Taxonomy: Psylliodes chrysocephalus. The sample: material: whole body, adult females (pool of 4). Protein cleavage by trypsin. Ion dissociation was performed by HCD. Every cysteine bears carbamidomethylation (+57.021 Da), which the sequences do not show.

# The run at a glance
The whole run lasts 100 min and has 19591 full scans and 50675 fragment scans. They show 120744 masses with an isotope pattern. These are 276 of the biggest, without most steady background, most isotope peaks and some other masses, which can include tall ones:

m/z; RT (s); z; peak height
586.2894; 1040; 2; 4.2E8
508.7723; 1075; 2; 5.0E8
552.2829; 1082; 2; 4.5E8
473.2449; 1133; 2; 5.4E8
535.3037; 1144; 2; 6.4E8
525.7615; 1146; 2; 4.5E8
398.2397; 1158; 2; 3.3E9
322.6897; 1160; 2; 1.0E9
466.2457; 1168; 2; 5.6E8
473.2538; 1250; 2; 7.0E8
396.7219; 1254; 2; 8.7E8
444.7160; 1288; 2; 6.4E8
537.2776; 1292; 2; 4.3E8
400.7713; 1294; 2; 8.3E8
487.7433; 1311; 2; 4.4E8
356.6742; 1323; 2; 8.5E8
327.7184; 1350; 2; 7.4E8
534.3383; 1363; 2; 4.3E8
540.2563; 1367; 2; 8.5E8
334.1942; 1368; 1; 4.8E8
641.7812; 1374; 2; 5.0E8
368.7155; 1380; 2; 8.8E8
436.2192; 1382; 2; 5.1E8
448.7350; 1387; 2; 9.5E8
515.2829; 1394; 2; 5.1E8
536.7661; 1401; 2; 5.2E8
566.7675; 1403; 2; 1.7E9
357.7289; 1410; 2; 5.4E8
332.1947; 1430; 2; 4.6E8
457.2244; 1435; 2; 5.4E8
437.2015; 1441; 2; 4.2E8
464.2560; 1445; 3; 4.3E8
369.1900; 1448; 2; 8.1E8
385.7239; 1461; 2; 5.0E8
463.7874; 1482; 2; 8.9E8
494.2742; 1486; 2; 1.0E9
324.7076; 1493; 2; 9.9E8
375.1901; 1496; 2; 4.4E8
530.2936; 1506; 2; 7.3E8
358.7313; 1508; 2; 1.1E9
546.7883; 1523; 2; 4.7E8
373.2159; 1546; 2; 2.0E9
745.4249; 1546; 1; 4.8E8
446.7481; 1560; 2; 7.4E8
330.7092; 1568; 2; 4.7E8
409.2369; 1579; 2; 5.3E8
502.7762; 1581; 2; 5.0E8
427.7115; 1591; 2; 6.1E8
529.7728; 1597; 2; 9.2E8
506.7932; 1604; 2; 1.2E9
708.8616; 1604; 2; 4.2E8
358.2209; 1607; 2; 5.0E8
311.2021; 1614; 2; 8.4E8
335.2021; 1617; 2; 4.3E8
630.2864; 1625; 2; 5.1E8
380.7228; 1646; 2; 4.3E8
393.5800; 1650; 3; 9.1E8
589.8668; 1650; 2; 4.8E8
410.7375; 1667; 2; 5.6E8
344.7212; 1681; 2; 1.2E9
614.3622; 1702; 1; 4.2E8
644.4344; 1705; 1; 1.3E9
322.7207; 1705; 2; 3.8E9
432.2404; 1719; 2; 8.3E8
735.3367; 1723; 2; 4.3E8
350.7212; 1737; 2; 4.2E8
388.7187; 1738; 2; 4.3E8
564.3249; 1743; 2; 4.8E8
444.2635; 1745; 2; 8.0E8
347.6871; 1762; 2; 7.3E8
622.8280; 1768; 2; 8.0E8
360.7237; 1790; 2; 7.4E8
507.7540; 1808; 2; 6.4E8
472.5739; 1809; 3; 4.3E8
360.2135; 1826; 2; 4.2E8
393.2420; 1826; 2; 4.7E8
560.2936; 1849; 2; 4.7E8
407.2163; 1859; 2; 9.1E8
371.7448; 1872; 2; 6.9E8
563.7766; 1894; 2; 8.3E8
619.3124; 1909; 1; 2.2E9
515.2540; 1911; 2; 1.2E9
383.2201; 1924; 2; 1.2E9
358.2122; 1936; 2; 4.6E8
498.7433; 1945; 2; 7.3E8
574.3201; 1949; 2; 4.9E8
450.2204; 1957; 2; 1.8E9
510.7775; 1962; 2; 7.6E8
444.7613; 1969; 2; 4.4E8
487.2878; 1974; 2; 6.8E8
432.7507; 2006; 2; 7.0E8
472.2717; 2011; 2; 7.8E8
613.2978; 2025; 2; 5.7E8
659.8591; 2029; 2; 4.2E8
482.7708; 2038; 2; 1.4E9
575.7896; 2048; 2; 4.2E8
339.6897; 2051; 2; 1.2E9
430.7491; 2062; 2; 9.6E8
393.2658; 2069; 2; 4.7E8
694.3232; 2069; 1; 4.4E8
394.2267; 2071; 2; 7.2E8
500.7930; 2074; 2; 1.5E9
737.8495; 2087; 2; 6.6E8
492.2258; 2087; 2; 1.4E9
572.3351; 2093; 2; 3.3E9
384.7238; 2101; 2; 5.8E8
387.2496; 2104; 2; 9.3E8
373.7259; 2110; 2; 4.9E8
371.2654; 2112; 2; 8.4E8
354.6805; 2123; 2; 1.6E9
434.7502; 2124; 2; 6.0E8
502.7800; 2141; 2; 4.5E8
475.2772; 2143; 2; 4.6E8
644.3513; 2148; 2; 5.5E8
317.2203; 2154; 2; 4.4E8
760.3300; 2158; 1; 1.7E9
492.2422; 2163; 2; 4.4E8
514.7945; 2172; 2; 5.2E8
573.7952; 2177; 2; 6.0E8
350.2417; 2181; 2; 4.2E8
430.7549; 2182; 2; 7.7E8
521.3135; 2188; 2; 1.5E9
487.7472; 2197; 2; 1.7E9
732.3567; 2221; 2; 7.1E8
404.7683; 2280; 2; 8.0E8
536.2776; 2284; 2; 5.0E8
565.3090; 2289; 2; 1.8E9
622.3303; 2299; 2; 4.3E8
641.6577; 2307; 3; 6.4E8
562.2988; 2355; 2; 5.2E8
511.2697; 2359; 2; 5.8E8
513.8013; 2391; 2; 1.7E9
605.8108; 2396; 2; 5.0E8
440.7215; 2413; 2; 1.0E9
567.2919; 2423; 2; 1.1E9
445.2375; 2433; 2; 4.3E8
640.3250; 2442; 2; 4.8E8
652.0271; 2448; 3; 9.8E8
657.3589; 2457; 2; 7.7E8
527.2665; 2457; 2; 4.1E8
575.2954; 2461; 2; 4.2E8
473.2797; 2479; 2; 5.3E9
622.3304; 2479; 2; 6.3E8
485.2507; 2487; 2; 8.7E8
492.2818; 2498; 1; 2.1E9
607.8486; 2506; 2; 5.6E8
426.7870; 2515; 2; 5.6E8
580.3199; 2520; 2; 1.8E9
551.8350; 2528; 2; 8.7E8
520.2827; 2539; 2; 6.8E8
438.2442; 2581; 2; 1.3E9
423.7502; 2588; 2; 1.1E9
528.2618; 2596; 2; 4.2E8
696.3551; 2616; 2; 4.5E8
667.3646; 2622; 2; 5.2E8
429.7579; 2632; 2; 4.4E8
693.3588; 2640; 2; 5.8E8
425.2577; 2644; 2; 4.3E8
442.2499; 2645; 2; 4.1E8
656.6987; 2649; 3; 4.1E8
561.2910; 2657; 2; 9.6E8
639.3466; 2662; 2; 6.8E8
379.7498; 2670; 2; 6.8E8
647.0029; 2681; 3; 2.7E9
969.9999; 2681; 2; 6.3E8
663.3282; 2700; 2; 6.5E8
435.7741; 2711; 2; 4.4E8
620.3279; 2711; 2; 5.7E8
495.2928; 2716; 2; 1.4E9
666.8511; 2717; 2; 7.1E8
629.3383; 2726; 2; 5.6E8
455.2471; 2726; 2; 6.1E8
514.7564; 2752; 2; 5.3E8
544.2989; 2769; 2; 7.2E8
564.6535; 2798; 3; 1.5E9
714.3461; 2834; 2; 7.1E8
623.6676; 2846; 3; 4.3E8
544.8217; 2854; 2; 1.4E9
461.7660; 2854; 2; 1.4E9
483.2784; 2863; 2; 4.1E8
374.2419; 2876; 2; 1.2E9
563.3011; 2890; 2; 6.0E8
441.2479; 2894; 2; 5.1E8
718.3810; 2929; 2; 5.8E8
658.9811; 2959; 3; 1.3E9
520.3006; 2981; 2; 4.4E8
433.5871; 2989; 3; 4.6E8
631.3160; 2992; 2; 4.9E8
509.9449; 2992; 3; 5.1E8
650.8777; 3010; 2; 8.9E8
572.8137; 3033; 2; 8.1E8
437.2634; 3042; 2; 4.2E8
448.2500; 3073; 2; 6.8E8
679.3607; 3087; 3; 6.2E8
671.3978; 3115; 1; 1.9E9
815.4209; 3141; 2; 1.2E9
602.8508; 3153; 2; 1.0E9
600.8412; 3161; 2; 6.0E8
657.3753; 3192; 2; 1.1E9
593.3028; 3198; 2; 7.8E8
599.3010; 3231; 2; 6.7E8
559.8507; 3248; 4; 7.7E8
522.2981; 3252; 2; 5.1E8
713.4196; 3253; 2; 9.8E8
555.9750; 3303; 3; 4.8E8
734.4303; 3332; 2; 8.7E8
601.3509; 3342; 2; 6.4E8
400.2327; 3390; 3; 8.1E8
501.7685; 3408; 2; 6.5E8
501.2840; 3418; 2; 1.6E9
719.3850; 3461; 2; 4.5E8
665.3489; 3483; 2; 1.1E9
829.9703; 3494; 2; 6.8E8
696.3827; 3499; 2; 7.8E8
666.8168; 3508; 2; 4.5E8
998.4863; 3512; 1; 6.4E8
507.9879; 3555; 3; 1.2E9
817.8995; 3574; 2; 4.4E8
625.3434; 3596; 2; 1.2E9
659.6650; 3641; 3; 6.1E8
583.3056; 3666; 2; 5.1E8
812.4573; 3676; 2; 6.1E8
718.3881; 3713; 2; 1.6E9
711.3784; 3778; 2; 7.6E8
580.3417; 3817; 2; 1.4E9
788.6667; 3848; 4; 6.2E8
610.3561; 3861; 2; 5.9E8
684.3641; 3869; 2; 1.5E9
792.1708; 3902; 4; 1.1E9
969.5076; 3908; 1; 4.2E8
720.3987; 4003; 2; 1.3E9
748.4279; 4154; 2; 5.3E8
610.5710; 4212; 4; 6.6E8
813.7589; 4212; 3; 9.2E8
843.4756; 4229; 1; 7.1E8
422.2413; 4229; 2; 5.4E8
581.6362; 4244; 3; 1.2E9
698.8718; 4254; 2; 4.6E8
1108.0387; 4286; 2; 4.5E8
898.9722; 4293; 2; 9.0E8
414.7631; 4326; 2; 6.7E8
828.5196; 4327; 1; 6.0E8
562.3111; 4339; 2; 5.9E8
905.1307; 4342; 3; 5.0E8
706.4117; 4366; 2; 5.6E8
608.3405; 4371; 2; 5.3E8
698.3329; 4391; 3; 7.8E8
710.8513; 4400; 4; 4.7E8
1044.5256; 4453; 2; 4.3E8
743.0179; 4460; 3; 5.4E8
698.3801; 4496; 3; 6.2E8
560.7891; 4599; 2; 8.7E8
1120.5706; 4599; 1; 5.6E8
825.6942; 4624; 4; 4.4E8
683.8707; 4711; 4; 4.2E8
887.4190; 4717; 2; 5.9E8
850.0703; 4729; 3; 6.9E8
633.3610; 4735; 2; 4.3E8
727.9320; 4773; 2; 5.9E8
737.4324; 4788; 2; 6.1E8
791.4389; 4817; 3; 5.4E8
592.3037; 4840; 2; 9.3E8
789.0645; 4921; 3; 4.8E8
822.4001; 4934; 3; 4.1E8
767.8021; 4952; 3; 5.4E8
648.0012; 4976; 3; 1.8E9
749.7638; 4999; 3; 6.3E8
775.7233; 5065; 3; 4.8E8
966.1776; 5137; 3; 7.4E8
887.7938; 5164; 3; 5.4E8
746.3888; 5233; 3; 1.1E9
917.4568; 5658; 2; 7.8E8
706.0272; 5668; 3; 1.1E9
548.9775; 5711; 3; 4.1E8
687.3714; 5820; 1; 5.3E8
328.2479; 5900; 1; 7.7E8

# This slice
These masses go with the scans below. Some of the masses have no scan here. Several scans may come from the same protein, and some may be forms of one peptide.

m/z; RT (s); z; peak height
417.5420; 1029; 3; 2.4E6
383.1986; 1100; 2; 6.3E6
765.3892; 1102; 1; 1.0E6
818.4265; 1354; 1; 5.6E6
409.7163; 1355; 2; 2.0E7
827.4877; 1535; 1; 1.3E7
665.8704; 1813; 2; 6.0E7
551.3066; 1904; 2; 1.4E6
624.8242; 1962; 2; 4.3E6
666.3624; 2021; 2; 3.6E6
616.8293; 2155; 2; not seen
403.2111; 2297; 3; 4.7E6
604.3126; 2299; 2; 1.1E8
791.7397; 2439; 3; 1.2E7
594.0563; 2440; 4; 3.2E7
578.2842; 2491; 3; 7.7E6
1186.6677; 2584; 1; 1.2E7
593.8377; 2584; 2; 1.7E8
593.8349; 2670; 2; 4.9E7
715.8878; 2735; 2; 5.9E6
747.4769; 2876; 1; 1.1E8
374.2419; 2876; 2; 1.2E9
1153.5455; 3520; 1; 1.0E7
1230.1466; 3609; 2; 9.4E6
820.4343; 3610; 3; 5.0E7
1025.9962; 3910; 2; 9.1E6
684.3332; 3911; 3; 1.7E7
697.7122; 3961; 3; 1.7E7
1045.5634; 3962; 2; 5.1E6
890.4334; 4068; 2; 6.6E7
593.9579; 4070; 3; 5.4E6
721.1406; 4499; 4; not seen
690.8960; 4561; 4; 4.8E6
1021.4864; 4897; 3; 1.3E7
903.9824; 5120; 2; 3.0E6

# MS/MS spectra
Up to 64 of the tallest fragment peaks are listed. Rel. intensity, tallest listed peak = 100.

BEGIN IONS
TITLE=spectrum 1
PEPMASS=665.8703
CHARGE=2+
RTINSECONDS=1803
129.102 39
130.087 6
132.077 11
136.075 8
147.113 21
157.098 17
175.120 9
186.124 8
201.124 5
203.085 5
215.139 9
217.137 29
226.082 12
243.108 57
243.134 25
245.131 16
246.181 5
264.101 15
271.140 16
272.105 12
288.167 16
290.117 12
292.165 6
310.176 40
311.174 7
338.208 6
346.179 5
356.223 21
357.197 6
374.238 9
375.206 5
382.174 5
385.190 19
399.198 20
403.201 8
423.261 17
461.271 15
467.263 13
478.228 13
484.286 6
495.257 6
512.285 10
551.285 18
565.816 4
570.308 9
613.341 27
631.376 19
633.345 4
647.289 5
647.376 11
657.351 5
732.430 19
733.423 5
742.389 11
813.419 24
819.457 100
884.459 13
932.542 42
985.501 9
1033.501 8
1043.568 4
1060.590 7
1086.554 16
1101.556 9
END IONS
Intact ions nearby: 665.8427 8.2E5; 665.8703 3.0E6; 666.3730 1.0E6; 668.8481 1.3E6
Top candidate: GVNQISTGLSGAVK, confident, 99%
Peak assignments:
129.102  a_2
130.087  y_1-NH3
147.113  y_1
157.098  b_2
246.181  y_2
271.140  b_3
374.238  y_4
382.174  b_4-NH3
399.198  b_4
461.271  y_5
484.286  a_5
495.257  b_5-NH3
512.285  b_5
631.376  y_7
657.351  precursor-NH3^2+
732.430  y_8
819.457  y_9
932.542  y_10
1043.568  y_11-NH3
1060.590  y_11

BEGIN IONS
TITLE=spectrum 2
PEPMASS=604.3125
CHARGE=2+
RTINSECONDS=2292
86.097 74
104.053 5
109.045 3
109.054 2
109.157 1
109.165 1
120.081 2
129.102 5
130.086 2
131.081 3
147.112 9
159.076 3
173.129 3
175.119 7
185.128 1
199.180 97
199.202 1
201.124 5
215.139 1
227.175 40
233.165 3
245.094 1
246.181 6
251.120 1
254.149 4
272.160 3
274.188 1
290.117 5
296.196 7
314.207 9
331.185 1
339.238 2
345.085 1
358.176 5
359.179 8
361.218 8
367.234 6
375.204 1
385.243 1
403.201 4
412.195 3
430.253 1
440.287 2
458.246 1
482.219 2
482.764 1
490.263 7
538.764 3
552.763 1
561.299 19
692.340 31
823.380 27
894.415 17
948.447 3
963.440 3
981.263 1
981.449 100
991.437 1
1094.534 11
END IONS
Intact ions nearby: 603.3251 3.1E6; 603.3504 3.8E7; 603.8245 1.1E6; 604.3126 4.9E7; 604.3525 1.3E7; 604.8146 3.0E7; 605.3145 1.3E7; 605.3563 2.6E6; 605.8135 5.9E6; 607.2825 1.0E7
Top candidate: ILSAMMAESVR, confident, 99%
Peak assignments:
86.097  imm. L/I
104.053  imm. M
131.081  internal SA-CO
159.076  internal SA
173.129  internal LS-CO
175.119  y_1
199.180  a_2
201.124  internal LS
227.175  b_2
254.149  internal LSA-H2O
272.160  internal LSA
274.188  y_2
290.117  internal SAM
296.196  b_3-H2O
314.207  b_3
361.218  y_3
367.234  b_4-H2O
385.243  b_4
403.201  internal LSAM
412.195  y_7^2+
482.219  y_9-H2O^2+
490.263  y_4
538.764  y_10-H2O^2+
561.299  y_5
692.340  y_6
823.380  y_7
894.415  y_8
963.440  y_9-H2O
981.449  y_9
1094.534  y_10

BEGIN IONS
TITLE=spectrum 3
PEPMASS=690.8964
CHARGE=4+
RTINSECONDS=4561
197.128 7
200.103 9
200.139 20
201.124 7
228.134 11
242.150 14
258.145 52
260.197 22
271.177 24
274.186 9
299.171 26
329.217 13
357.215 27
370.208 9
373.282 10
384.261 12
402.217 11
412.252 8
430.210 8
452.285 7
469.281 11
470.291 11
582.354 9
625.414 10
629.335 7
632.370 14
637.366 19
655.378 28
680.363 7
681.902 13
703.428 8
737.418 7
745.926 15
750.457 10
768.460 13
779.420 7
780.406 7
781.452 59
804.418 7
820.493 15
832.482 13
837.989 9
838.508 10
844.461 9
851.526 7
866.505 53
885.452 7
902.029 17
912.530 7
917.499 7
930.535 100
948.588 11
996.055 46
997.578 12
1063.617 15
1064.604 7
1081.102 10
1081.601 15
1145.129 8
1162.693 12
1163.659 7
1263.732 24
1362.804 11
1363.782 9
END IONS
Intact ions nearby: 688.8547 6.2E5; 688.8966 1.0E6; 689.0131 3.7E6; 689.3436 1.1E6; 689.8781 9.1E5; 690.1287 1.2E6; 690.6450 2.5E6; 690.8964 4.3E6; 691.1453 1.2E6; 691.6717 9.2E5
Top candidate: SVAVLGAGLMGAGIAQVTVDKGYQVILK as its M+2 isotope, confident, 99%
Peak assignments:
200.103  internal AQ
200.139  internal QV-CO
201.124  internal VT
228.134  internal QV
242.150  internal LGA
258.145  b_3
260.197  y_2
299.171  internal AQV
329.217  a_4
357.215  b_4
370.208  internal GIAQ
373.282  y_3
452.285  b_5-H2O
632.370  y_11^2+
637.366  b_8-H2O
655.378  b_8
681.902  y_12^2+
737.418  y_13-NH3^2+
745.926  y_13^2+
750.457  b_9-H2O
768.460  b_9
781.452  y_14^2+
820.493  y_7
837.989  y_15^2+
866.505  y_16^2+
902.029  y_17^2+
930.535  y_18^2+
948.588  y_8
996.055  y_19^2+
1063.617  y_9
1081.102  y_21^2+
1081.601  y_21^2+ 13C
1145.129  y_23^2+
1162.693  y_10
1263.732  y_11
1362.804  y_12

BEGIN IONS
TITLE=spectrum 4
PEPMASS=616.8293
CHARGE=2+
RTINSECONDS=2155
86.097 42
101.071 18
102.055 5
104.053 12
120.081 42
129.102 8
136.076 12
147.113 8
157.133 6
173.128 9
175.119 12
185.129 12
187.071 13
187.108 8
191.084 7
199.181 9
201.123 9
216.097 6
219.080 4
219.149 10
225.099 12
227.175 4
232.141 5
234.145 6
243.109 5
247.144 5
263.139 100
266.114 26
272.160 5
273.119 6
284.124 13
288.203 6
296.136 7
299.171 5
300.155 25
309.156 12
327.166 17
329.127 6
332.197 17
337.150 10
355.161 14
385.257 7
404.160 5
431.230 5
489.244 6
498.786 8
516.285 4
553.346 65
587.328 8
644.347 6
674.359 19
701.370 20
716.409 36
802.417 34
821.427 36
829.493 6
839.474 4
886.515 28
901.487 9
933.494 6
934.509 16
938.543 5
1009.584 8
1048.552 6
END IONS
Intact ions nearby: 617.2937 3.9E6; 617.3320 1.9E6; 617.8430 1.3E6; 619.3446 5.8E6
Top candidate: MSQGLYPAPLR, confident, 99%
Peak assignments:
86.097  imm. L/I
101.071  imm. Q
104.053  imm. M
136.076  imm. Y
175.119  y_1
191.084  a_2
219.080  b_2
273.119  internal SQG
288.203  y_2
299.171  internal QGL
329.127  b_3-H2O
385.257  y_3
404.160  b_4
431.230  internal GLYP
553.346  y_5
716.409  y_6
829.493  y_7
886.515  y_8

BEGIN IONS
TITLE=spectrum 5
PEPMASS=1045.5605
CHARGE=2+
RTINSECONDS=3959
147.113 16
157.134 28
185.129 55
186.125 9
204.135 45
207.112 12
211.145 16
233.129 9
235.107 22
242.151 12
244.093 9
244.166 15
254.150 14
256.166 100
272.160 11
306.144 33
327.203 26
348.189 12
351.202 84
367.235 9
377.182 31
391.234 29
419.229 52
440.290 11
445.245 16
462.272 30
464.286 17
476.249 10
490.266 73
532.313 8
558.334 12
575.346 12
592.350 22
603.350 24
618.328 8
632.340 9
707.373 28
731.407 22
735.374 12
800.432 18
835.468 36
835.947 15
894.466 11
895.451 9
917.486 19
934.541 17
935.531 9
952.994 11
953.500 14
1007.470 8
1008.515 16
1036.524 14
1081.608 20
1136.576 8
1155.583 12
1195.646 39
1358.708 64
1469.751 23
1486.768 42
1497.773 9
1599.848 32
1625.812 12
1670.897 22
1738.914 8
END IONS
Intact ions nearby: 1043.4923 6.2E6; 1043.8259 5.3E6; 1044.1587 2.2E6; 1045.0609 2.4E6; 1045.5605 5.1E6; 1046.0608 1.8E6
Top candidate: ALAYALQYNFVKDQIFGK as its M+1 isotope, confident, 99%
Peak assignments:
147.113  y_1
157.134  a_2
185.129  b_2
186.125  y_2-H2O
204.135  y_2
207.112  internal AY-CO
235.107  internal AY
242.151  internal LQ
244.093  internal DQ
256.166  b_3
306.144  internal AYA
348.189  internal LAY
351.202  y_3
391.234  a_4
419.229  b_4
462.272  a_5
464.286  y_4
476.249  internal YALQ
490.266  b_5
592.350  y_5
603.350  b_6
707.373  y_6
731.407  b_7
735.374  y_12-NH3^2+
800.432  y_13^2+
835.468  y_7
835.947  y_14^2+
894.466  b_8
917.486  y_15^2+
934.541  y_8
952.994  y_16^2+
953.500  y_16^2+ 13C
1008.515  b_9
1081.608  y_9
1155.583  b_10
1195.646  y_10
1358.708  y_11
1469.751  y_12-NH3
1486.768  y_12
1497.773  b_13
1599.848  y_13
1670.897  y_14
1738.914  b_15

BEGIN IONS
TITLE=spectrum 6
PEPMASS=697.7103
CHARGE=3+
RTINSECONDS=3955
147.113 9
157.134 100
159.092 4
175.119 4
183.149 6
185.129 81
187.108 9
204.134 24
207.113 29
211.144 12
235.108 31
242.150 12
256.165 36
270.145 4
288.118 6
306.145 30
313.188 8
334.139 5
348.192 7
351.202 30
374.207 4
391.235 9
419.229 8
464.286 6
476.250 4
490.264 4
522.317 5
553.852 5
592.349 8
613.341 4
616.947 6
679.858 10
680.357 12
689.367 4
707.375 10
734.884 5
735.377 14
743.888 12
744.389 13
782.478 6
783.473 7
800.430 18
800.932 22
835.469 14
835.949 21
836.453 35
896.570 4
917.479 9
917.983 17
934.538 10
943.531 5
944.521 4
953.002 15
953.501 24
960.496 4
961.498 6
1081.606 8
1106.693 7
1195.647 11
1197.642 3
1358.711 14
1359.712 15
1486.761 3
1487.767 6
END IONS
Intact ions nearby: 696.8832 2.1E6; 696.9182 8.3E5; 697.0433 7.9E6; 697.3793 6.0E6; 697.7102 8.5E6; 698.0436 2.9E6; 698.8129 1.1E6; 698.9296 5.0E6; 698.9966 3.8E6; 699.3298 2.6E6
Top candidate: ALAYALQYNFVKDQIFGK as its M+2 isotope, confident, 99%
Peak assignments:
147.113  y_1
157.134  a_2
185.129  b_2
187.108  y_2-NH3
204.134  y_2
207.113  internal AY-CO
235.108  internal AY
242.150  internal LQ
256.165  b_3
306.145  internal AYA
313.188  internal ALQ
348.192  internal LAY
351.202  y_3
391.235  a_4
419.229  b_4
464.286  y_4
476.250  internal YALQ
490.264  b_5
592.349  y_5
679.858  y_11^2+
680.357  y_11^2+ 13C
689.367  y_6-H2O
707.375  y_6
734.884  y_12-H2O^2+
735.377  y_12-NH3^2+
743.888  y_12^2+
744.389  y_12^2+ 13C
800.430  y_13^2+
800.932  y_13^2+ 13C
835.469  y_7
835.949  y_14^2+
836.453  y_14^2+ 13C
917.479  y_15^2+
917.983  y_15^2+ 13C
934.538  y_8
953.002  y_16^2+
953.501  y_16^2+ 13C
1081.606  y_9
1195.647  y_10
1358.711  y_11
1359.712  y_11 13C
1486.761  y_12
1487.767  y_12 13C

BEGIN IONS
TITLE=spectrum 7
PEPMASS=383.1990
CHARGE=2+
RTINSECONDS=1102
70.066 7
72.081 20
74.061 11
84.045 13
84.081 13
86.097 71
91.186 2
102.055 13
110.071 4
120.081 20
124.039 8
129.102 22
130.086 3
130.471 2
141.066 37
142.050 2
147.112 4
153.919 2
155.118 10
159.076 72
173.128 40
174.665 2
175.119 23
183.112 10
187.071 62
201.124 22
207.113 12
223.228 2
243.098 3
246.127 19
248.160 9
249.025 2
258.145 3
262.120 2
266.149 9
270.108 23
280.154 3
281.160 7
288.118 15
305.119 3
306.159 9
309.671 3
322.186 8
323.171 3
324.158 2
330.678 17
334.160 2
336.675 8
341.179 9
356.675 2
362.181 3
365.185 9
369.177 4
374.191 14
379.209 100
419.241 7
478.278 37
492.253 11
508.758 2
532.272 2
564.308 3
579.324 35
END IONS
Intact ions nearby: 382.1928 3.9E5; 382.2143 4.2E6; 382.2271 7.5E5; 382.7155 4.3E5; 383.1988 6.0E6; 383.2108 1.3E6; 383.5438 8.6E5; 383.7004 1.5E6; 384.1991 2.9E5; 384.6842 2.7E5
Top candidate: GETVGFR, confident, 99%
Peak assignments:
72.081  imm. V
74.061  imm. T
84.045  imm. E-H2O
102.055  imm. E
120.081  imm. F
159.076  a_2
173.128  internal TV-CO
175.119  y_1
183.112  internal TV-H2O
187.071  b_2
201.124  internal TV
258.145  internal TVG
270.108  b_3-H2O
281.160  y_5-H2O^2+
288.118  b_3
322.186  y_2
362.181  y_3-NH3
369.177  b_4-H2O
374.191  precursor-H2O^2+
379.209  y_3
478.278  y_4
579.324  y_5

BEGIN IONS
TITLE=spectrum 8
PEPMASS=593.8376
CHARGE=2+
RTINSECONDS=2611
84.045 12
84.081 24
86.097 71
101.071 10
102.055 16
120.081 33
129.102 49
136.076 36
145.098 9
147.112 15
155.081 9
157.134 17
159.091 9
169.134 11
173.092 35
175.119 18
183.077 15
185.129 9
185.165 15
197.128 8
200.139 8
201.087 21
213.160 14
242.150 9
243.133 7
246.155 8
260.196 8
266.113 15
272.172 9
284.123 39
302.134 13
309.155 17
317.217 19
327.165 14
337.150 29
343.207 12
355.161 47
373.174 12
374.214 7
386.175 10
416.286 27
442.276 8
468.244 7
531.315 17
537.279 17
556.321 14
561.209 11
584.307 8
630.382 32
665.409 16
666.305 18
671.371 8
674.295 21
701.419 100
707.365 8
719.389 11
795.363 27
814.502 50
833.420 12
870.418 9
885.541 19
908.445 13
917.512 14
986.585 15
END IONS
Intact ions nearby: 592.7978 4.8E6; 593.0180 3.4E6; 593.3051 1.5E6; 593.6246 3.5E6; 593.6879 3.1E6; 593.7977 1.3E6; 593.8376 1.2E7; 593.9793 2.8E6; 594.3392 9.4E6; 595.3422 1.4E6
Top candidate: EATAIAVDVGLK, confident, 99%
Peak assignments:
84.045  imm. E-H2O
84.081  imm. K-NH3
86.097  imm. L/I
102.055  a_1
129.102  y_1-H2O
147.112  y_1
157.134  internal AI-CO
173.092  a_2
183.077  b_2-H2O
185.129  internal AI
201.087  b_2
260.196  y_2
284.123  b_3-H2O
302.134  b_3
317.217  y_3
355.161  b_4-H2O
373.174  b_4
416.286  y_4
468.244  b_5-H2O
531.315  y_5
630.382  y_6
701.419  y_7
814.502  y_8
885.541  y_9
986.585  y_10

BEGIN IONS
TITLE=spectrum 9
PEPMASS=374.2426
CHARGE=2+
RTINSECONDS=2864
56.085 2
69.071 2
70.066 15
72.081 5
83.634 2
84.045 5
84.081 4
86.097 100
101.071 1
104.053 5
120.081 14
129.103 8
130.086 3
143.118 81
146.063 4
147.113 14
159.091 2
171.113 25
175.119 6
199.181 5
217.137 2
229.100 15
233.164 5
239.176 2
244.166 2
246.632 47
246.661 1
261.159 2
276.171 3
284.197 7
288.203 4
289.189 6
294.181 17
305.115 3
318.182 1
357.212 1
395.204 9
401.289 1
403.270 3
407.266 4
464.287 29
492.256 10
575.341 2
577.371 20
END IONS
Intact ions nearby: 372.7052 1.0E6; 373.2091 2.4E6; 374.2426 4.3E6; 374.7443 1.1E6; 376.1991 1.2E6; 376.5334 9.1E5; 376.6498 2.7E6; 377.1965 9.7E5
Top candidate: GLIGLFK, confident, 98%
Peak assignments:
84.081  imm. K-NH3
86.097  imm. L/I
120.081  imm. F
129.103  y_1-H2O
130.086  y_1-NH3
143.118  a_2
147.113  y_1
171.113  b_2
233.164  internal LF-CO
261.159  internal LF
276.171  y_2-H2O
284.197  b_3
289.189  y_5^2+
294.181  y_2
318.182  internal GLF
407.266  y_3
464.287  y_4
577.371  y_5

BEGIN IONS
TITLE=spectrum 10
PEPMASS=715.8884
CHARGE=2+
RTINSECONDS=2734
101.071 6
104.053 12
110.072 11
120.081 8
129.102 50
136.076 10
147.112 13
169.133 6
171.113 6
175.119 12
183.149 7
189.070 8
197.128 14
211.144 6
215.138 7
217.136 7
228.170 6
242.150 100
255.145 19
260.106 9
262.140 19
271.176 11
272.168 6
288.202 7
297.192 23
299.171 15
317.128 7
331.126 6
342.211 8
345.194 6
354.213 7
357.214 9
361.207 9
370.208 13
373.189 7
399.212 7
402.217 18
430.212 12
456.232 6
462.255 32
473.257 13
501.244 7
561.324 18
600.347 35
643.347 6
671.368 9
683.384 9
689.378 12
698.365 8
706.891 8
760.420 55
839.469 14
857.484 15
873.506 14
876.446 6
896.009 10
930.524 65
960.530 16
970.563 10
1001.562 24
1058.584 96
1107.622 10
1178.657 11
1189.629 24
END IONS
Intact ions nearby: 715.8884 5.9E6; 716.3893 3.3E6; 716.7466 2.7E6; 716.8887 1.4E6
Top candidate: AGLMGAGIAQVTVDK, confident, 99%
Peak assignments:
101.071  a_2
104.053  imm. M
129.102  y_1-H2O
147.112  y_1
171.113  internal GL
189.070  internal MG
242.150  b_3
260.106  internal MGA
262.140  y_2
299.171  internal AQV
317.128  internal MGAG
345.194  a_4
361.207  y_3
370.208  internal GIAQ
373.189  b_4
402.217  a_5
430.212  b_5
462.255  y_4
473.257  a_6
501.244  b_6
561.324  y_5
643.347  y_13-NH3^2+
689.378  y_6
760.420  y_7
873.506  y_8
930.524  y_9
1001.562  y_10
1058.584  y_11
1189.629  y_12

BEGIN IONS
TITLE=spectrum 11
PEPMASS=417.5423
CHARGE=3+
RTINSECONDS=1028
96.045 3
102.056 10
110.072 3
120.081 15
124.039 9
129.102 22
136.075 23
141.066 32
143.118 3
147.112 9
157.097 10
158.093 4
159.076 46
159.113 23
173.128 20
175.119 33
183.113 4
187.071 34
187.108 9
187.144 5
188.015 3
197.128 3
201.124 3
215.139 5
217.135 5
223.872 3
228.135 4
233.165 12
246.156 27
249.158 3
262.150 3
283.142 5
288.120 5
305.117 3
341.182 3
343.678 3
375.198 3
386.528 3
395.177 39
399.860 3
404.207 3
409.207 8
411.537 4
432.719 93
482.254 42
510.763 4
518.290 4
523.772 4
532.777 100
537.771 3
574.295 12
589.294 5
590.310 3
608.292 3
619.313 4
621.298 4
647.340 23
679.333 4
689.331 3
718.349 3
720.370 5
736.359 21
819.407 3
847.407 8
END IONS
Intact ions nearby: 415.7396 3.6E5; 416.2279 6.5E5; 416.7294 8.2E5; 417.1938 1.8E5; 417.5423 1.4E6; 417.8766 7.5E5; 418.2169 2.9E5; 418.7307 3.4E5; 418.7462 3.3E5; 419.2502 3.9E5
Relative to scan 7, this peptide measures about 485.22 Da heavier. The peaks in common include that scan's b_2, b_3 and y_1.
Top candidate: GETVGFREEAR, fairly confident, 95%
Peak assignments:
102.056  imm. E
120.081  imm. F
129.102  internal VG-CO
157.097  internal VG
158.093  y_1-NH3
159.076  a_2
173.128  internal TV-CO
175.119  y_1
183.113  internal TV-H2O
187.071  b_2
201.124  internal TV
246.156  y_2
288.120  b_3
375.198  y_3
404.207  y_6^2+
411.537  precursor-H2O^3+
432.719  y_7^2+
482.254  y_8^2+
523.772  y_9-H2O^2+
532.777  y_9^2+
847.407  y_7-NH3

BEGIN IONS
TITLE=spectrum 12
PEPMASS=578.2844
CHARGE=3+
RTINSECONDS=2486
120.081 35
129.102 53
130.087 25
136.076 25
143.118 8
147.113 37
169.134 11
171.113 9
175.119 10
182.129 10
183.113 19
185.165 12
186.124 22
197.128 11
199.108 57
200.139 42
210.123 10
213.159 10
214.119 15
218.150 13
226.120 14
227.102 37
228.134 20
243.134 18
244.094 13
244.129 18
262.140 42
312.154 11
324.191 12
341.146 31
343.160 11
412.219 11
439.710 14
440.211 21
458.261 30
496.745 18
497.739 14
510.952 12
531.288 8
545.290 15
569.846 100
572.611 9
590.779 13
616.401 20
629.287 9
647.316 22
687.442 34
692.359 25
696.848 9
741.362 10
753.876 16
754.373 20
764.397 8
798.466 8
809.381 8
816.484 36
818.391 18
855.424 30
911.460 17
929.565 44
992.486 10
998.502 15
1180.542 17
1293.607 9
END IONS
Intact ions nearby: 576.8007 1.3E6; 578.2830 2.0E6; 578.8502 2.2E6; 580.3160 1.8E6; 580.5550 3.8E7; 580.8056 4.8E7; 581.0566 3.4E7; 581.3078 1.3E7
Top candidate: PENVIGMHYFSPVDK, confident, 99%
Peak assignments:
120.081  imm. F
129.102  y_1-H2O
130.087  y_1-NH3
136.076  imm. Y
143.118  internal IG-CO
147.113  y_1
169.134  internal PV-CO
171.113  internal IG
185.165  internal VI-CO
186.124  internal NV-CO
197.128  internal PV
199.108  a_2
213.159  internal VI
214.119  internal NV
227.102  b_2
244.094  internal EN
244.129  y_2-H2O
262.140  y_2
312.154  internal PVD
341.146  b_3
343.160  internal ENV
412.219  a_4
439.710  b_8^2+
440.211  b_4
458.261  y_4
496.745  y_8^2+
545.290  y_5
572.611  precursor-NH3^3+
590.779  y_10^2+
629.287  b_11-H2O^2+
647.316  y_11^2+
692.359  y_6
696.848  y_12^2+
741.362  b_7
753.876  y_13^2+
754.373  y_13^2+ 13C
809.381  y_14-H2O^2+
818.391  y_14^2+
855.424  y_7
992.486  y_8
1180.542  y_10
1293.607  y_11

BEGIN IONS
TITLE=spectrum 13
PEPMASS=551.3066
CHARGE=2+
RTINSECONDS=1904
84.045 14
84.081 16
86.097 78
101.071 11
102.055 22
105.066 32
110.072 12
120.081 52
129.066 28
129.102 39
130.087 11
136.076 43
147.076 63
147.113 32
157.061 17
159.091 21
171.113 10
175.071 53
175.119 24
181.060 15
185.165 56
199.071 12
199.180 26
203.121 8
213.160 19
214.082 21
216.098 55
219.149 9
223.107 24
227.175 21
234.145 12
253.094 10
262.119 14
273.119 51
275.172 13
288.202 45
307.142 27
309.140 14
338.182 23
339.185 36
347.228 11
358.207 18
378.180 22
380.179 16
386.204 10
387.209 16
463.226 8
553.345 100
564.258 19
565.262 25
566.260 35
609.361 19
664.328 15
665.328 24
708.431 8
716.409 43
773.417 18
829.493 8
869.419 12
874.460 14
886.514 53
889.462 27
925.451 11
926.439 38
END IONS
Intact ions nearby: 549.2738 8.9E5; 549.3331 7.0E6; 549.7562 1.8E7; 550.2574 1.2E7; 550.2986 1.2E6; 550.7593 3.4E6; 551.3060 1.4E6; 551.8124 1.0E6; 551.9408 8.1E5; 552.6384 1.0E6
Relative to scan 4, the neutral mass is about 131.05 Da lighter. The peaks in common include that scan's y_1, y_2, y_5, y_6, y_7 and y_8. Moved by the same mass: scan 4's b_4 to 273.119 (b_3 here).
Top candidate: SQGLYPAPLR, confident, 99%
Peak assignments:
84.045  imm. Q-NH3
86.097  imm. L/I
101.071  imm. Q
136.076  imm. Y
175.119  y_1
199.071  b_2-NH3
216.098  b_2
273.119  b_3
288.202  y_2
358.207  a_4
386.204  b_4
553.345  y_5
716.409  y_6
829.493  y_7
886.514  y_8

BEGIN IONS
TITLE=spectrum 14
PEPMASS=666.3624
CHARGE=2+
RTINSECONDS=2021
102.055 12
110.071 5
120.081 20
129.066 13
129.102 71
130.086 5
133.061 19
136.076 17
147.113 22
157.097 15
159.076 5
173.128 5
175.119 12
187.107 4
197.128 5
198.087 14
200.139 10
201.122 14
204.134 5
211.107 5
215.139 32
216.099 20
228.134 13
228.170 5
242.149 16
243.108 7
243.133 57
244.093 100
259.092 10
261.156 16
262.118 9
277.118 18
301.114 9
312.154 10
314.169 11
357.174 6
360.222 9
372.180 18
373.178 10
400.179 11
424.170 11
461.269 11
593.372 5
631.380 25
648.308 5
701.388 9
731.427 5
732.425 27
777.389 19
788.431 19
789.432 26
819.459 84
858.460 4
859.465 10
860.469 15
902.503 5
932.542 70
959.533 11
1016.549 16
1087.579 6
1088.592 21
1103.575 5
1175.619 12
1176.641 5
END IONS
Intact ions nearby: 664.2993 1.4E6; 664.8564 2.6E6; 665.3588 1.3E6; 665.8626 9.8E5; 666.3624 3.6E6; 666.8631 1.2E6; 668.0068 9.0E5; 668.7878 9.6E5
Against scan 1, the neutral mass is about 0.98 Da heavier. Recurring here: that scan's b_2, y_1, y_5, y_7, y_8, y_9 and y_10. Moved by the same mass: scan 1's b_4 to 400.179.
Top candidate: GVN[Deamidated]QISTGLSGAVK, fairly confident, 85%; or GVNQ[Deamidated]ISTGLSGAVK, doubtful, 10%
Peak assignments, taking the likeliest candidate:
129.102  a_2
130.086  y_1-NH3
147.113  y_1
157.097  b_2
198.087  internal SGA-H2O
216.099  internal SGA
228.134  internal GAV
228.170  y_2-H2O
357.174  internal N[Deamidated]QI
400.179  b_4
461.269  y_5
631.380  y_7
732.425  y_8
819.459  y_9
932.542  y_10
1175.619  y_12

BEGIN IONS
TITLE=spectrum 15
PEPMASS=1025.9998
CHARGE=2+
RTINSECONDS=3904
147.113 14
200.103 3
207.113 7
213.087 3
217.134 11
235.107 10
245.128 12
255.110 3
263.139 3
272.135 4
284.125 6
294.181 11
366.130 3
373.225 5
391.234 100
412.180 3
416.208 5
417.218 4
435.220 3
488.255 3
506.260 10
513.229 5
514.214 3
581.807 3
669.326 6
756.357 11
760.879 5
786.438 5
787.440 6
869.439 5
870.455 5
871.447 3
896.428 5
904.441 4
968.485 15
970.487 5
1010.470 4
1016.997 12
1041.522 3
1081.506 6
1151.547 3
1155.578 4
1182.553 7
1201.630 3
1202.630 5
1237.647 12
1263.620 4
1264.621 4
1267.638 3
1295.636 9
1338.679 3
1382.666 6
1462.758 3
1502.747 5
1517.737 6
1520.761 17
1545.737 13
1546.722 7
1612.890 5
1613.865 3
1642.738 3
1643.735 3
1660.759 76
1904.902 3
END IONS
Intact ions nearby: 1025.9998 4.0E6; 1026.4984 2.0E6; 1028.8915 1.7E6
Top candidate: DRYFSNLNATLSYDPFK, confident, 99%
Peak assignments:
147.113  y_1
207.113  internal FS-CO
213.087  internal DP
217.134  internal PF-CO
235.107  internal FS
245.128  internal PF
255.110  b_2-NH3
272.135  b_2
294.181  y_2
366.130  internal SYD
373.225  y_3-H2O
391.234  y_3
488.255  y_4-H2O
506.260  y_4
669.326  y_5
756.357  y_6
869.439  y_7
896.428  b_7
968.485  y_16^2+
970.487  y_8
1010.470  b_8
1016.997  precursor-H2O^2+
1041.522  y_9
1081.506  b_9
1155.578  y_10
1182.553  b_10
1267.638  a_11
1295.636  b_11
1382.666  b_12
1517.737  a_13
1545.737  b_13
1642.738  b_14-H2O
1643.735  b_14-NH3
1660.759  b_14

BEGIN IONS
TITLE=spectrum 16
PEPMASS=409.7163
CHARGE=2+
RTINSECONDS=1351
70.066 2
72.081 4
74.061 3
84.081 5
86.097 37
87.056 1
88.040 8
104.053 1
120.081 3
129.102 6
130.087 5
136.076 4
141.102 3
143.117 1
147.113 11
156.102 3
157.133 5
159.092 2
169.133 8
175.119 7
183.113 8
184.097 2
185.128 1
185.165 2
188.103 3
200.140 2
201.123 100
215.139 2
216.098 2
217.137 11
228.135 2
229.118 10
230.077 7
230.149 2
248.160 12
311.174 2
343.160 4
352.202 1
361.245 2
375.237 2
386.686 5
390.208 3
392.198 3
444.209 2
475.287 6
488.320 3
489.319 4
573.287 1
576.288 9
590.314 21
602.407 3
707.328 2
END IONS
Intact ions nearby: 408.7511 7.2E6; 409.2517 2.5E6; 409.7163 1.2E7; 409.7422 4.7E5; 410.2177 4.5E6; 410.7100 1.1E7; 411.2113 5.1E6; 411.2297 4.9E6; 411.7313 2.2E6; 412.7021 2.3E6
Top candidate: DLDNLTK, fairly confident, 95%
Peak assignments:
74.061  imm. T
84.081  imm. K-NH3
86.097  imm. L/I
87.056  imm. N
88.040  a_1
129.102  y_1-H2O
130.087  y_1-NH3
147.113  y_1
200.140  internal NL-CO
201.123  a_2
215.139  internal LT
228.135  internal NL
229.118  b_2
230.077  internal DN
230.149  y_2-H2O
248.160  y_2
343.160  internal LDN
352.202  y_6^2+
361.245  y_3
444.209  internal DNLT
475.287  y_4
573.287  y_5-NH3
590.314  y_5

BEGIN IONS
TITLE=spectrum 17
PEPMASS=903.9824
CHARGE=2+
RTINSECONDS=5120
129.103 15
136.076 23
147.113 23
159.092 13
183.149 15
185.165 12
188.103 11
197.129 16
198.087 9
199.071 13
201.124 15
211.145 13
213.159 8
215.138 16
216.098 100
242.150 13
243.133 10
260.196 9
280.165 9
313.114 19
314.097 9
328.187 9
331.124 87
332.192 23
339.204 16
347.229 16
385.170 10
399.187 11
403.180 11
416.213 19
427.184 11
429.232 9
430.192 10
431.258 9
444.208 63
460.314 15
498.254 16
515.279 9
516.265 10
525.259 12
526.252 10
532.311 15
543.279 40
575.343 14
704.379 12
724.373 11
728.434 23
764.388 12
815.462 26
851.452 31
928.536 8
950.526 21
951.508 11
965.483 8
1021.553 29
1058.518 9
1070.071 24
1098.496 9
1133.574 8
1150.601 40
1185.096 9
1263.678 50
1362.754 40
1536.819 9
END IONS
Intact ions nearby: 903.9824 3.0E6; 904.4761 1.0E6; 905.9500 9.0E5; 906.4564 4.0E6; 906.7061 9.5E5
Top candidate: NTDIVIEAVFEDLSIK as its M+1 isotope, confident, 99%
Peak assignments:
129.103  y_1-H2O
147.113  y_1
185.165  internal IV-CO
188.103  a_2
198.087  b_2-H2O
199.071  b_2-NH3
201.124  internal LS
213.159  internal IV
215.138  internal IE-CO
216.098  b_2
243.133  internal IE
260.196  y_2
313.114  b_3-H2O
314.097  b_3-NH3
328.187  internal DIV
331.124  b_3
347.229  y_3
416.213  a_4
427.184  b_4-NH3
429.232  internal TDIV
444.208  b_4
460.314  y_4
526.252  b_5-NH3
543.279  b_5
575.343  y_5
704.379  y_6
851.452  y_7
950.526  y_8
1021.553  y_9
1133.574  y_10-NH3
1150.601  y_10
1263.678  y_11
1362.754  y_12

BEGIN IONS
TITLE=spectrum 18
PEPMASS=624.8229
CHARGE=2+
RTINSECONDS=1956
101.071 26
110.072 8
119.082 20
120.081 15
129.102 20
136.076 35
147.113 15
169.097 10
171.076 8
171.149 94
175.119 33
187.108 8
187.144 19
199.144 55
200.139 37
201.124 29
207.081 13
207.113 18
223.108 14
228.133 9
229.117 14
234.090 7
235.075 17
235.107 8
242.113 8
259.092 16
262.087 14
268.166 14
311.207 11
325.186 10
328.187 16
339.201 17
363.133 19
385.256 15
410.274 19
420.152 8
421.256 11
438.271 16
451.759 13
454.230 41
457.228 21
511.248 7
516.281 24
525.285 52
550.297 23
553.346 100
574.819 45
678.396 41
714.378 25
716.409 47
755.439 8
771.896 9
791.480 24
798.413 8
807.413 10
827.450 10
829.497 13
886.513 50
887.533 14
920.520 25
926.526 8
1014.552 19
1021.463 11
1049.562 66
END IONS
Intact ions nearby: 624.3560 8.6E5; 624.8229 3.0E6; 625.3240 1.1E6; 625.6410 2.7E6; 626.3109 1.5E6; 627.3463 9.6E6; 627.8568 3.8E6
Relative to scan 4, the neutral mass is about 15.99 Da heavier. The peaks in common include that scan's y_1, y_3, y_5, y_6, y_7 and y_8. Moved by the same mass: that scan's b_2 to 235.075, b_4 to 420.152.
Top candidate: M[Oxidation]SQGLYPAPLR, confident, 99%
Peak assignments:
101.071  imm. Q
136.076  imm. Y
171.076  b_2-CH4SO
175.119  y_1
207.081  a_2
235.075  b_2
363.133  b_3
385.256  y_3
420.152  b_4
553.346  y_5
716.409  y_6
829.497  y_7
886.513  y_8

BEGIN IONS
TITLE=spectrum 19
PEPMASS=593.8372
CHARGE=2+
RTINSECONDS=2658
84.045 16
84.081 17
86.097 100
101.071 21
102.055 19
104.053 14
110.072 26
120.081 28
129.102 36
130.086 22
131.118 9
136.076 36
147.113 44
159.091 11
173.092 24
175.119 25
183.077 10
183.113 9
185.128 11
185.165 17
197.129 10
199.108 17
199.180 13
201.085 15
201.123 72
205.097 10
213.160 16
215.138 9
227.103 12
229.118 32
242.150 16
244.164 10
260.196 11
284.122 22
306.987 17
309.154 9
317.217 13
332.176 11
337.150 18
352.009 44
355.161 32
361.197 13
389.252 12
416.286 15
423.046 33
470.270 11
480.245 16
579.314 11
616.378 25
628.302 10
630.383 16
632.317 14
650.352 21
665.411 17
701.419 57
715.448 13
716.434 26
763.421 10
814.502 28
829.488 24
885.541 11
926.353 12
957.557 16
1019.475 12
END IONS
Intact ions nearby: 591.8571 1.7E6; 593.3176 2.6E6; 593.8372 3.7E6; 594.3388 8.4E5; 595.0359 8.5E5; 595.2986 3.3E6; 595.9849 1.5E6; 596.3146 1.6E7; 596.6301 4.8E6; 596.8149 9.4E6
Same precursor as scan 8. Shared peaks include scan 8's y_1, y_2, y_3, y_4, y_6, y_7, y_8 and y_9.
Top candidate: EATAIAVDVGLK, confident, 99%
Peak assignments:
84.045  imm. E-H2O
84.081  imm. K-NH3
86.097  imm. L/I
102.055  a_1
129.102  y_1-H2O
130.086  y_1-NH3
147.113  y_1
173.092  a_2
183.077  b_2-H2O
201.085  b_2
260.196  y_2
284.122  b_3-H2O
317.217  y_3
355.161  b_4-H2O
416.286  y_4
630.383  y_6
701.419  y_7
814.502  y_8
885.541  y_9
Probable co-eluting peptide: DLQNVNITLR [z=2] - y_1 175.119, b_2 229.118, y_3 389.252, y_5 616.378, y_6 715.448, y_7 829.488

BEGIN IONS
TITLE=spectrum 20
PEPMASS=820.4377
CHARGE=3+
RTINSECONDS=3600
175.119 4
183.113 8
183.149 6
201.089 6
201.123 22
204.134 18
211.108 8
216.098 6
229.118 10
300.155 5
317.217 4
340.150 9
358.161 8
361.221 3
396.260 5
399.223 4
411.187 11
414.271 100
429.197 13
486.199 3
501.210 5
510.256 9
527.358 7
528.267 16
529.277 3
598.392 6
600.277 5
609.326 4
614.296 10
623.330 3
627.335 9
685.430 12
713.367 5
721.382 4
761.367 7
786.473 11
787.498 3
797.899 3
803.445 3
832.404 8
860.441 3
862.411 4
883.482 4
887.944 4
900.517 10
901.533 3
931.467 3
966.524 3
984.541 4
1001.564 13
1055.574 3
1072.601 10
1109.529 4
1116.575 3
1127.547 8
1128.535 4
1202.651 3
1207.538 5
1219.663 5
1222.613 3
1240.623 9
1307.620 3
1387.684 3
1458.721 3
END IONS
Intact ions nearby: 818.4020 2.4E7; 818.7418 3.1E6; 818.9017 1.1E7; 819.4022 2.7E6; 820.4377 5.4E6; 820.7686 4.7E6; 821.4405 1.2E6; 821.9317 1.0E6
Top candidate: EVEAVVKPDCIFATNTSAIPIGK, fairly confident, 90%
Peak assignments:
201.089  internal EA
201.123  a_2
204.134  y_2
211.108  b_2-H2O
216.098  internal TN
229.118  b_2
300.155  internal VEA
317.217  y_3
340.150  b_3-H2O
358.161  b_3
396.260  y_4-H2O
399.223  internal VEAV
411.187  b_4-H2O
414.271  y_4
429.197  b_4
486.199  internal PDCI
501.210  internal KPDC
510.256  b_5-H2O
527.358  y_5
528.267  b_5
598.392  y_6
609.326  b_6-H2O
627.335  b_6
685.430  y_7
786.473  y_8
883.482  y_9-NH3
887.944  b_16^2+
900.517  y_9
966.524  y_18^2+
984.541  y_10-NH3
1001.564  y_10
1055.574  y_11-NH3
1072.601  y_11
1109.529  b_10-H2O
1127.547  b_10
1202.651  y_12-NH3
1219.663  y_12
1222.613  b_11-H2O
1240.623  b_11
1387.684  b_12
1458.721  b_13

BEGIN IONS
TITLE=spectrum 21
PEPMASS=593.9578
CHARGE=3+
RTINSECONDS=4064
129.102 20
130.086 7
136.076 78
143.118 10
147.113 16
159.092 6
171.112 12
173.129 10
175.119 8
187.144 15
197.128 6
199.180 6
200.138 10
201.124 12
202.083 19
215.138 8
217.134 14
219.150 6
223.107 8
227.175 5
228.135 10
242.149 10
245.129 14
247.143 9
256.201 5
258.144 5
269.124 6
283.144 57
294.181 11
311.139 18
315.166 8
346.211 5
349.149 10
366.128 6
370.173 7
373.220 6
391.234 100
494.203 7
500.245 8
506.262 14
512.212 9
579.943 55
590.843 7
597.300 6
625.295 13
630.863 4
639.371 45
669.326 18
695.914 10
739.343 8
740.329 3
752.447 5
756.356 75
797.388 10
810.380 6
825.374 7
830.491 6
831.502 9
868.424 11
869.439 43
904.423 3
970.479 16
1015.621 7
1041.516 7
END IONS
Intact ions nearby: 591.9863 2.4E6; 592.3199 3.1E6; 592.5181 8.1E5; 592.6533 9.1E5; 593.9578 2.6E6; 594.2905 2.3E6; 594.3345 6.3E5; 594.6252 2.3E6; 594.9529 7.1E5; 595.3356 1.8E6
Relative to scan 15, this peptide measures about 271.13 Da lighter. Recurring here: that scan's y_2, y_3, y_4, y_5, y_6, y_7, y_8 and y_9. Shifted by that mass: that scan's b_7 to 625.295 (b_5 here), b_8 to 739.343 (b_6 here), b_9 to 810.380 (b_7 here).
Top candidate: YFSNLNATLSYDPFK, confident, 99%
Peak assignments:
129.102  y_1-H2O
130.086  y_1-NH3
136.076  imm. Y
147.113  y_1
173.129  internal LS-CO
187.144  internal TL-CO
197.128  internal TL-H2O
200.138  internal NL-CO
201.124  internal LS
202.083  internal SN
215.138  internal TL
217.134  internal PF-CO
228.135  internal NL
245.129  internal PF
283.144  a_2
294.181  y_2
311.139  b_2
315.166  internal SNL
349.149  internal FSN
366.128  internal SYD
370.173  a_3
391.234  y_3
494.203  b_4-H2O
506.262  y_4
512.212  b_4
597.300  a_5
625.295  b_5
669.326  y_5
739.343  b_6
756.356  y_6
810.380  b_7
869.439  y_7
970.479  y_8
1041.516  y_9

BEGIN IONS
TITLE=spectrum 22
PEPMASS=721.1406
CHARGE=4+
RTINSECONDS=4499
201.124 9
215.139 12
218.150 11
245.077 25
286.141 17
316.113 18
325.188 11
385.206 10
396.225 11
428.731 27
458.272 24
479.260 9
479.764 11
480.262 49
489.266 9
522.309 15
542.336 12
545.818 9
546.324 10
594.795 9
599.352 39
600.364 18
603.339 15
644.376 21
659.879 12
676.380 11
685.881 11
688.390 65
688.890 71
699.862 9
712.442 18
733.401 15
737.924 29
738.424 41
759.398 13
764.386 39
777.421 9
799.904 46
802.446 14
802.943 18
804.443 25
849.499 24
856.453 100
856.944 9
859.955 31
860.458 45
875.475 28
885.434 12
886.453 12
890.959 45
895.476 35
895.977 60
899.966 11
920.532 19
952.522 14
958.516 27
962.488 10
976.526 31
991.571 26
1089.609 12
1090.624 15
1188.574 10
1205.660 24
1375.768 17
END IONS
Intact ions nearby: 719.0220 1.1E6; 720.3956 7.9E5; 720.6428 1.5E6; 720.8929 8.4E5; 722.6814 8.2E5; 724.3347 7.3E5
Top candidate: KFGFPVGAATLADEVGIDVAAHIGPNLAK as its M+3 isotope, confident, 99%
Peak assignments:
201.124  y_2-NH3
215.139  internal TL
218.150  y_2
245.077  internal DE
286.141  internal EVG
316.113  internal ADE
325.188  internal PNL
385.206  internal VGID
396.225  internal PNLA
479.764  b_10-H2O^2+
480.262  b_4
542.336  y_5
545.818  y_11^2+
546.324  y_11^2+ 13C
599.352  y_6
603.339  y_12^2+
659.879  y_13^2+
676.380  b_6
688.390  y_14^2+
688.890  y_14^2+ 13C
712.442  y_7
733.401  b_7
737.924  y_15^2+
738.424  y_15^2+ 13C
802.446  y_16^2+
802.943  y_16^2+ 13C
804.443  b_8
849.499  y_8
859.955  y_17^2+
860.458  y_17^2+ 13C
875.475  b_9
886.453  b_18-NH3^2+
895.476  y_18^2+
895.977  y_18^2+ 13C
920.532  y_9
958.516  b_10-H2O
976.526  b_10
991.571  y_10
1089.609  b_11
1090.624  y_11
1205.660  y_12
1375.768  y_14

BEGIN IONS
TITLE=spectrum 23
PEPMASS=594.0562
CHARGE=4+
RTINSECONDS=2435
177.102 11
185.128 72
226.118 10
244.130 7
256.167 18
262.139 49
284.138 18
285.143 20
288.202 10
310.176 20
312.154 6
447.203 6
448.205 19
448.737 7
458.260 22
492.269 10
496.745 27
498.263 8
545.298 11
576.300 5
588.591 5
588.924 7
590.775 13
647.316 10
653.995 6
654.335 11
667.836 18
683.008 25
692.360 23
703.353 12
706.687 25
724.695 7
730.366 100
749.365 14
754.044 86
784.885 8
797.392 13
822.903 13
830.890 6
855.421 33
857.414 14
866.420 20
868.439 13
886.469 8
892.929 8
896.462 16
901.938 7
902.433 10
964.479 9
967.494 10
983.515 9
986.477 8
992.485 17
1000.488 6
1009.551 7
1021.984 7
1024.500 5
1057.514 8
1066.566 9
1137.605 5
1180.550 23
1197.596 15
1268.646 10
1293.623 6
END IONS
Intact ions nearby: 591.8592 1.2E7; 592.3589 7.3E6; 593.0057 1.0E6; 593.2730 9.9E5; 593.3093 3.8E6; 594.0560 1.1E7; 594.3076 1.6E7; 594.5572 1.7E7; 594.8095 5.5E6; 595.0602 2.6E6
Against scan 12, this peptide measures about 640.36 Da heavier. The peaks in common include that scan's y_6, y_7, y_8, y_8^2+, y_10, y_10^2+, y_11 and y_11^2+.
Top candidate: IAAASARPENVIGMHYFSPVDK, confident, 99%
Peak assignments:
185.128  b_2
244.130  y_2-H2O
256.167  b_3
262.139  y_2
312.154  internal PVD
458.260  y_4
496.745  y_8^2+
545.298  y_5
590.775  y_10^2+
647.316  y_11^2+
653.995  y_17^3+
654.335  y_17^3+ 13C
683.008  y_18^3+
692.360  y_6
706.687  y_19^3+
730.366  y_20^3+
754.044  y_21^3+
855.421  y_7
964.479  b_10-NH3
992.485  y_8
1180.550  y_10
1293.623  y_11

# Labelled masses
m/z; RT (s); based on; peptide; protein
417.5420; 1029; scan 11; GETVGFREEAR; Trifunctional enzyme subunit alpha, mitochondrial (A0A9P0CMP8)
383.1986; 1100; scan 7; GETVGFR; Trifunctional enzyme subunit alpha, mitochondrial (A0A9P0CMP8)
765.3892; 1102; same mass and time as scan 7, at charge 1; GETVGFR; Trifunctional enzyme subunit alpha, mitochondrial (A0A9P0CMP8)
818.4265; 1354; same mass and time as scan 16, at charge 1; DLDNLTK; Trifunctional enzyme subunit alpha, mitochondrial (A0A9P0CMP8)
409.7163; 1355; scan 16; DLDNLTK; Trifunctional enzyme subunit alpha, mitochondrial (A0A9P0CMP8)
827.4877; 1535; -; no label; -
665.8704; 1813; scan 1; GVNQISTGLSGAVK; Trifunctional enzyme subunit alpha, mitochondrial (A0A9P0CMP8)
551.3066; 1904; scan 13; SQGLYPAPLR; Trifunctional enzyme subunit alpha, mitochondrial (A0A9P0CMP8)
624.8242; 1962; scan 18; M[Oxidation]SQGLYPAPLR; Trifunctional enzyme subunit alpha, mitochondrial (A0A9P0CMP8)
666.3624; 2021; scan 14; GVN[Deamidated]QISTGLSGAVK (site uncertain); Trifunctional enzyme subunit alpha, mitochondrial (A0A9P0CMP8)
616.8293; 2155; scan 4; MSQGLYPAPLR; Trifunctional enzyme subunit alpha, mitochondrial (A0A9P0CMP8)
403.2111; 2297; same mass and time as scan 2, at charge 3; ILSAMMAESVR; Trifunctional enzyme subunit alpha, mitochondrial (A0A9P0CMP8)
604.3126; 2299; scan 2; ILSAMMAESVR; Trifunctional enzyme subunit alpha, mitochondrial (A0A9P0CMP8)
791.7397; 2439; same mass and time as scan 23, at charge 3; IAAASARPENVIGMHYFSPVDK; Trifunctional enzyme subunit alpha, mitochondrial (A0A9P0CMP8)
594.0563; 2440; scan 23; IAAASARPENVIGMHYFSPVDK; Trifunctional enzyme subunit alpha, mitochondrial (A0A9P0CMP8)
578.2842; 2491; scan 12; PENVIGMHYFSPVDK; Trifunctional enzyme subunit alpha, mitochondrial (A0A9P0CMP8)
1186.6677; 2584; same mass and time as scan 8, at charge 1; EATAIAVDVGLK; Trifunctional enzyme subunit alpha, mitochondrial (A0A9P0CMP8)
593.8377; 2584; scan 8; EATAIAVDVGLK; Trifunctional enzyme subunit alpha, mitochondrial (A0A9P0CMP8)
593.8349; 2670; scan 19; EATAIAVDVGLK; Trifunctional enzyme subunit alpha, mitochondrial (A0A9P0CMP8)
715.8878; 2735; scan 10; AGLMGAGIAQVTVDK; Trifunctional enzyme subunit alpha, mitochondrial (A0A9P0CMP8)
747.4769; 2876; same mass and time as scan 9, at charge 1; GLIGLFK; Trifunctional enzyme subunit alpha, mitochondrial (A0A9P0CMP8)
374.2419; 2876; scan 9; GLIGLFK; Trifunctional enzyme subunit alpha, mitochondrial (A0A9P0CMP8)
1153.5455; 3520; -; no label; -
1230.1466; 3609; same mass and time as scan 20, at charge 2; EVEAVVKPDCIFATNTSAIPIGK; Trifunctional enzyme subunit alpha, mitochondrial (A0A9P0CMP8)
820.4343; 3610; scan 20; EVEAVVKPDCIFATNTSAIPIGK; Trifunctional enzyme subunit alpha, mitochondrial (A0A9P0CMP8)
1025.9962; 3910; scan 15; DRYFSNLNATLSYDPFK; Trifunctional enzyme subunit alpha, mitochondrial (A0A9P0CMP8)
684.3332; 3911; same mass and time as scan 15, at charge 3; DRYFSNLNATLSYDPFK; Trifunctional enzyme subunit alpha, mitochondrial (A0A9P0CMP8)
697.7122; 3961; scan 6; ALAYALQYNFVKDQIFGK as its M+2 isotope; Trifunctional enzyme subunit alpha, mitochondrial (A0A9P0CMP8)
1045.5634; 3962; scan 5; ALAYALQYNFVKDQIFGK as its M+1 isotope; Trifunctional enzyme subunit alpha, mitochondrial (A0A9P0CMP8)
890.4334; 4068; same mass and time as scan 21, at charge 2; YFSNLNATLSYDPFK; Trifunctional enzyme subunit alpha, mitochondrial (A0A9P0CMP8)
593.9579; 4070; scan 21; YFSNLNATLSYDPFK; Trifunctional enzyme subunit alpha, mitochondrial (A0A9P0CMP8)
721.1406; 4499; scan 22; KFGFPVGAATLADEVGIDVAAHIGPNLAK as its M+3 isotope; Trifunctional enzyme subunit alpha, mitochondrial (A0A9P0CMP8)
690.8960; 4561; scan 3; SVAVLGAGLMGAGIAQVTVDKGYQVILK as its M+2 isotope; Trifunctional enzyme subunit alpha, mitochondrial (A0A9P0CMP8)
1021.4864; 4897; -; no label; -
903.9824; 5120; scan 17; NTDIVIEAVFEDLSIK as its M+1 isotope; Trifunctional enzyme subunit alpha, mitochondrial (A0A9P0CMP8)

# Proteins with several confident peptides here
- Scans 1, 2, 3, 4, 5, 6, 7, 8, 9, 10, 11, 12, 13, 14, 15, 16, 17, 18, 19, 20, 21, 22 and 23: 19 peptides of Trifunctional enzyme subunit alpha, mitochondrial (PSYICH_LOCUS4018, A0A9P0CMP8). These scans cover residues 263-280, 288-298, 310-320, 333-339, 358-385, 395-408, 418-450, 456-500, 515-526, 545-555 and 565-600 of its 758 residues.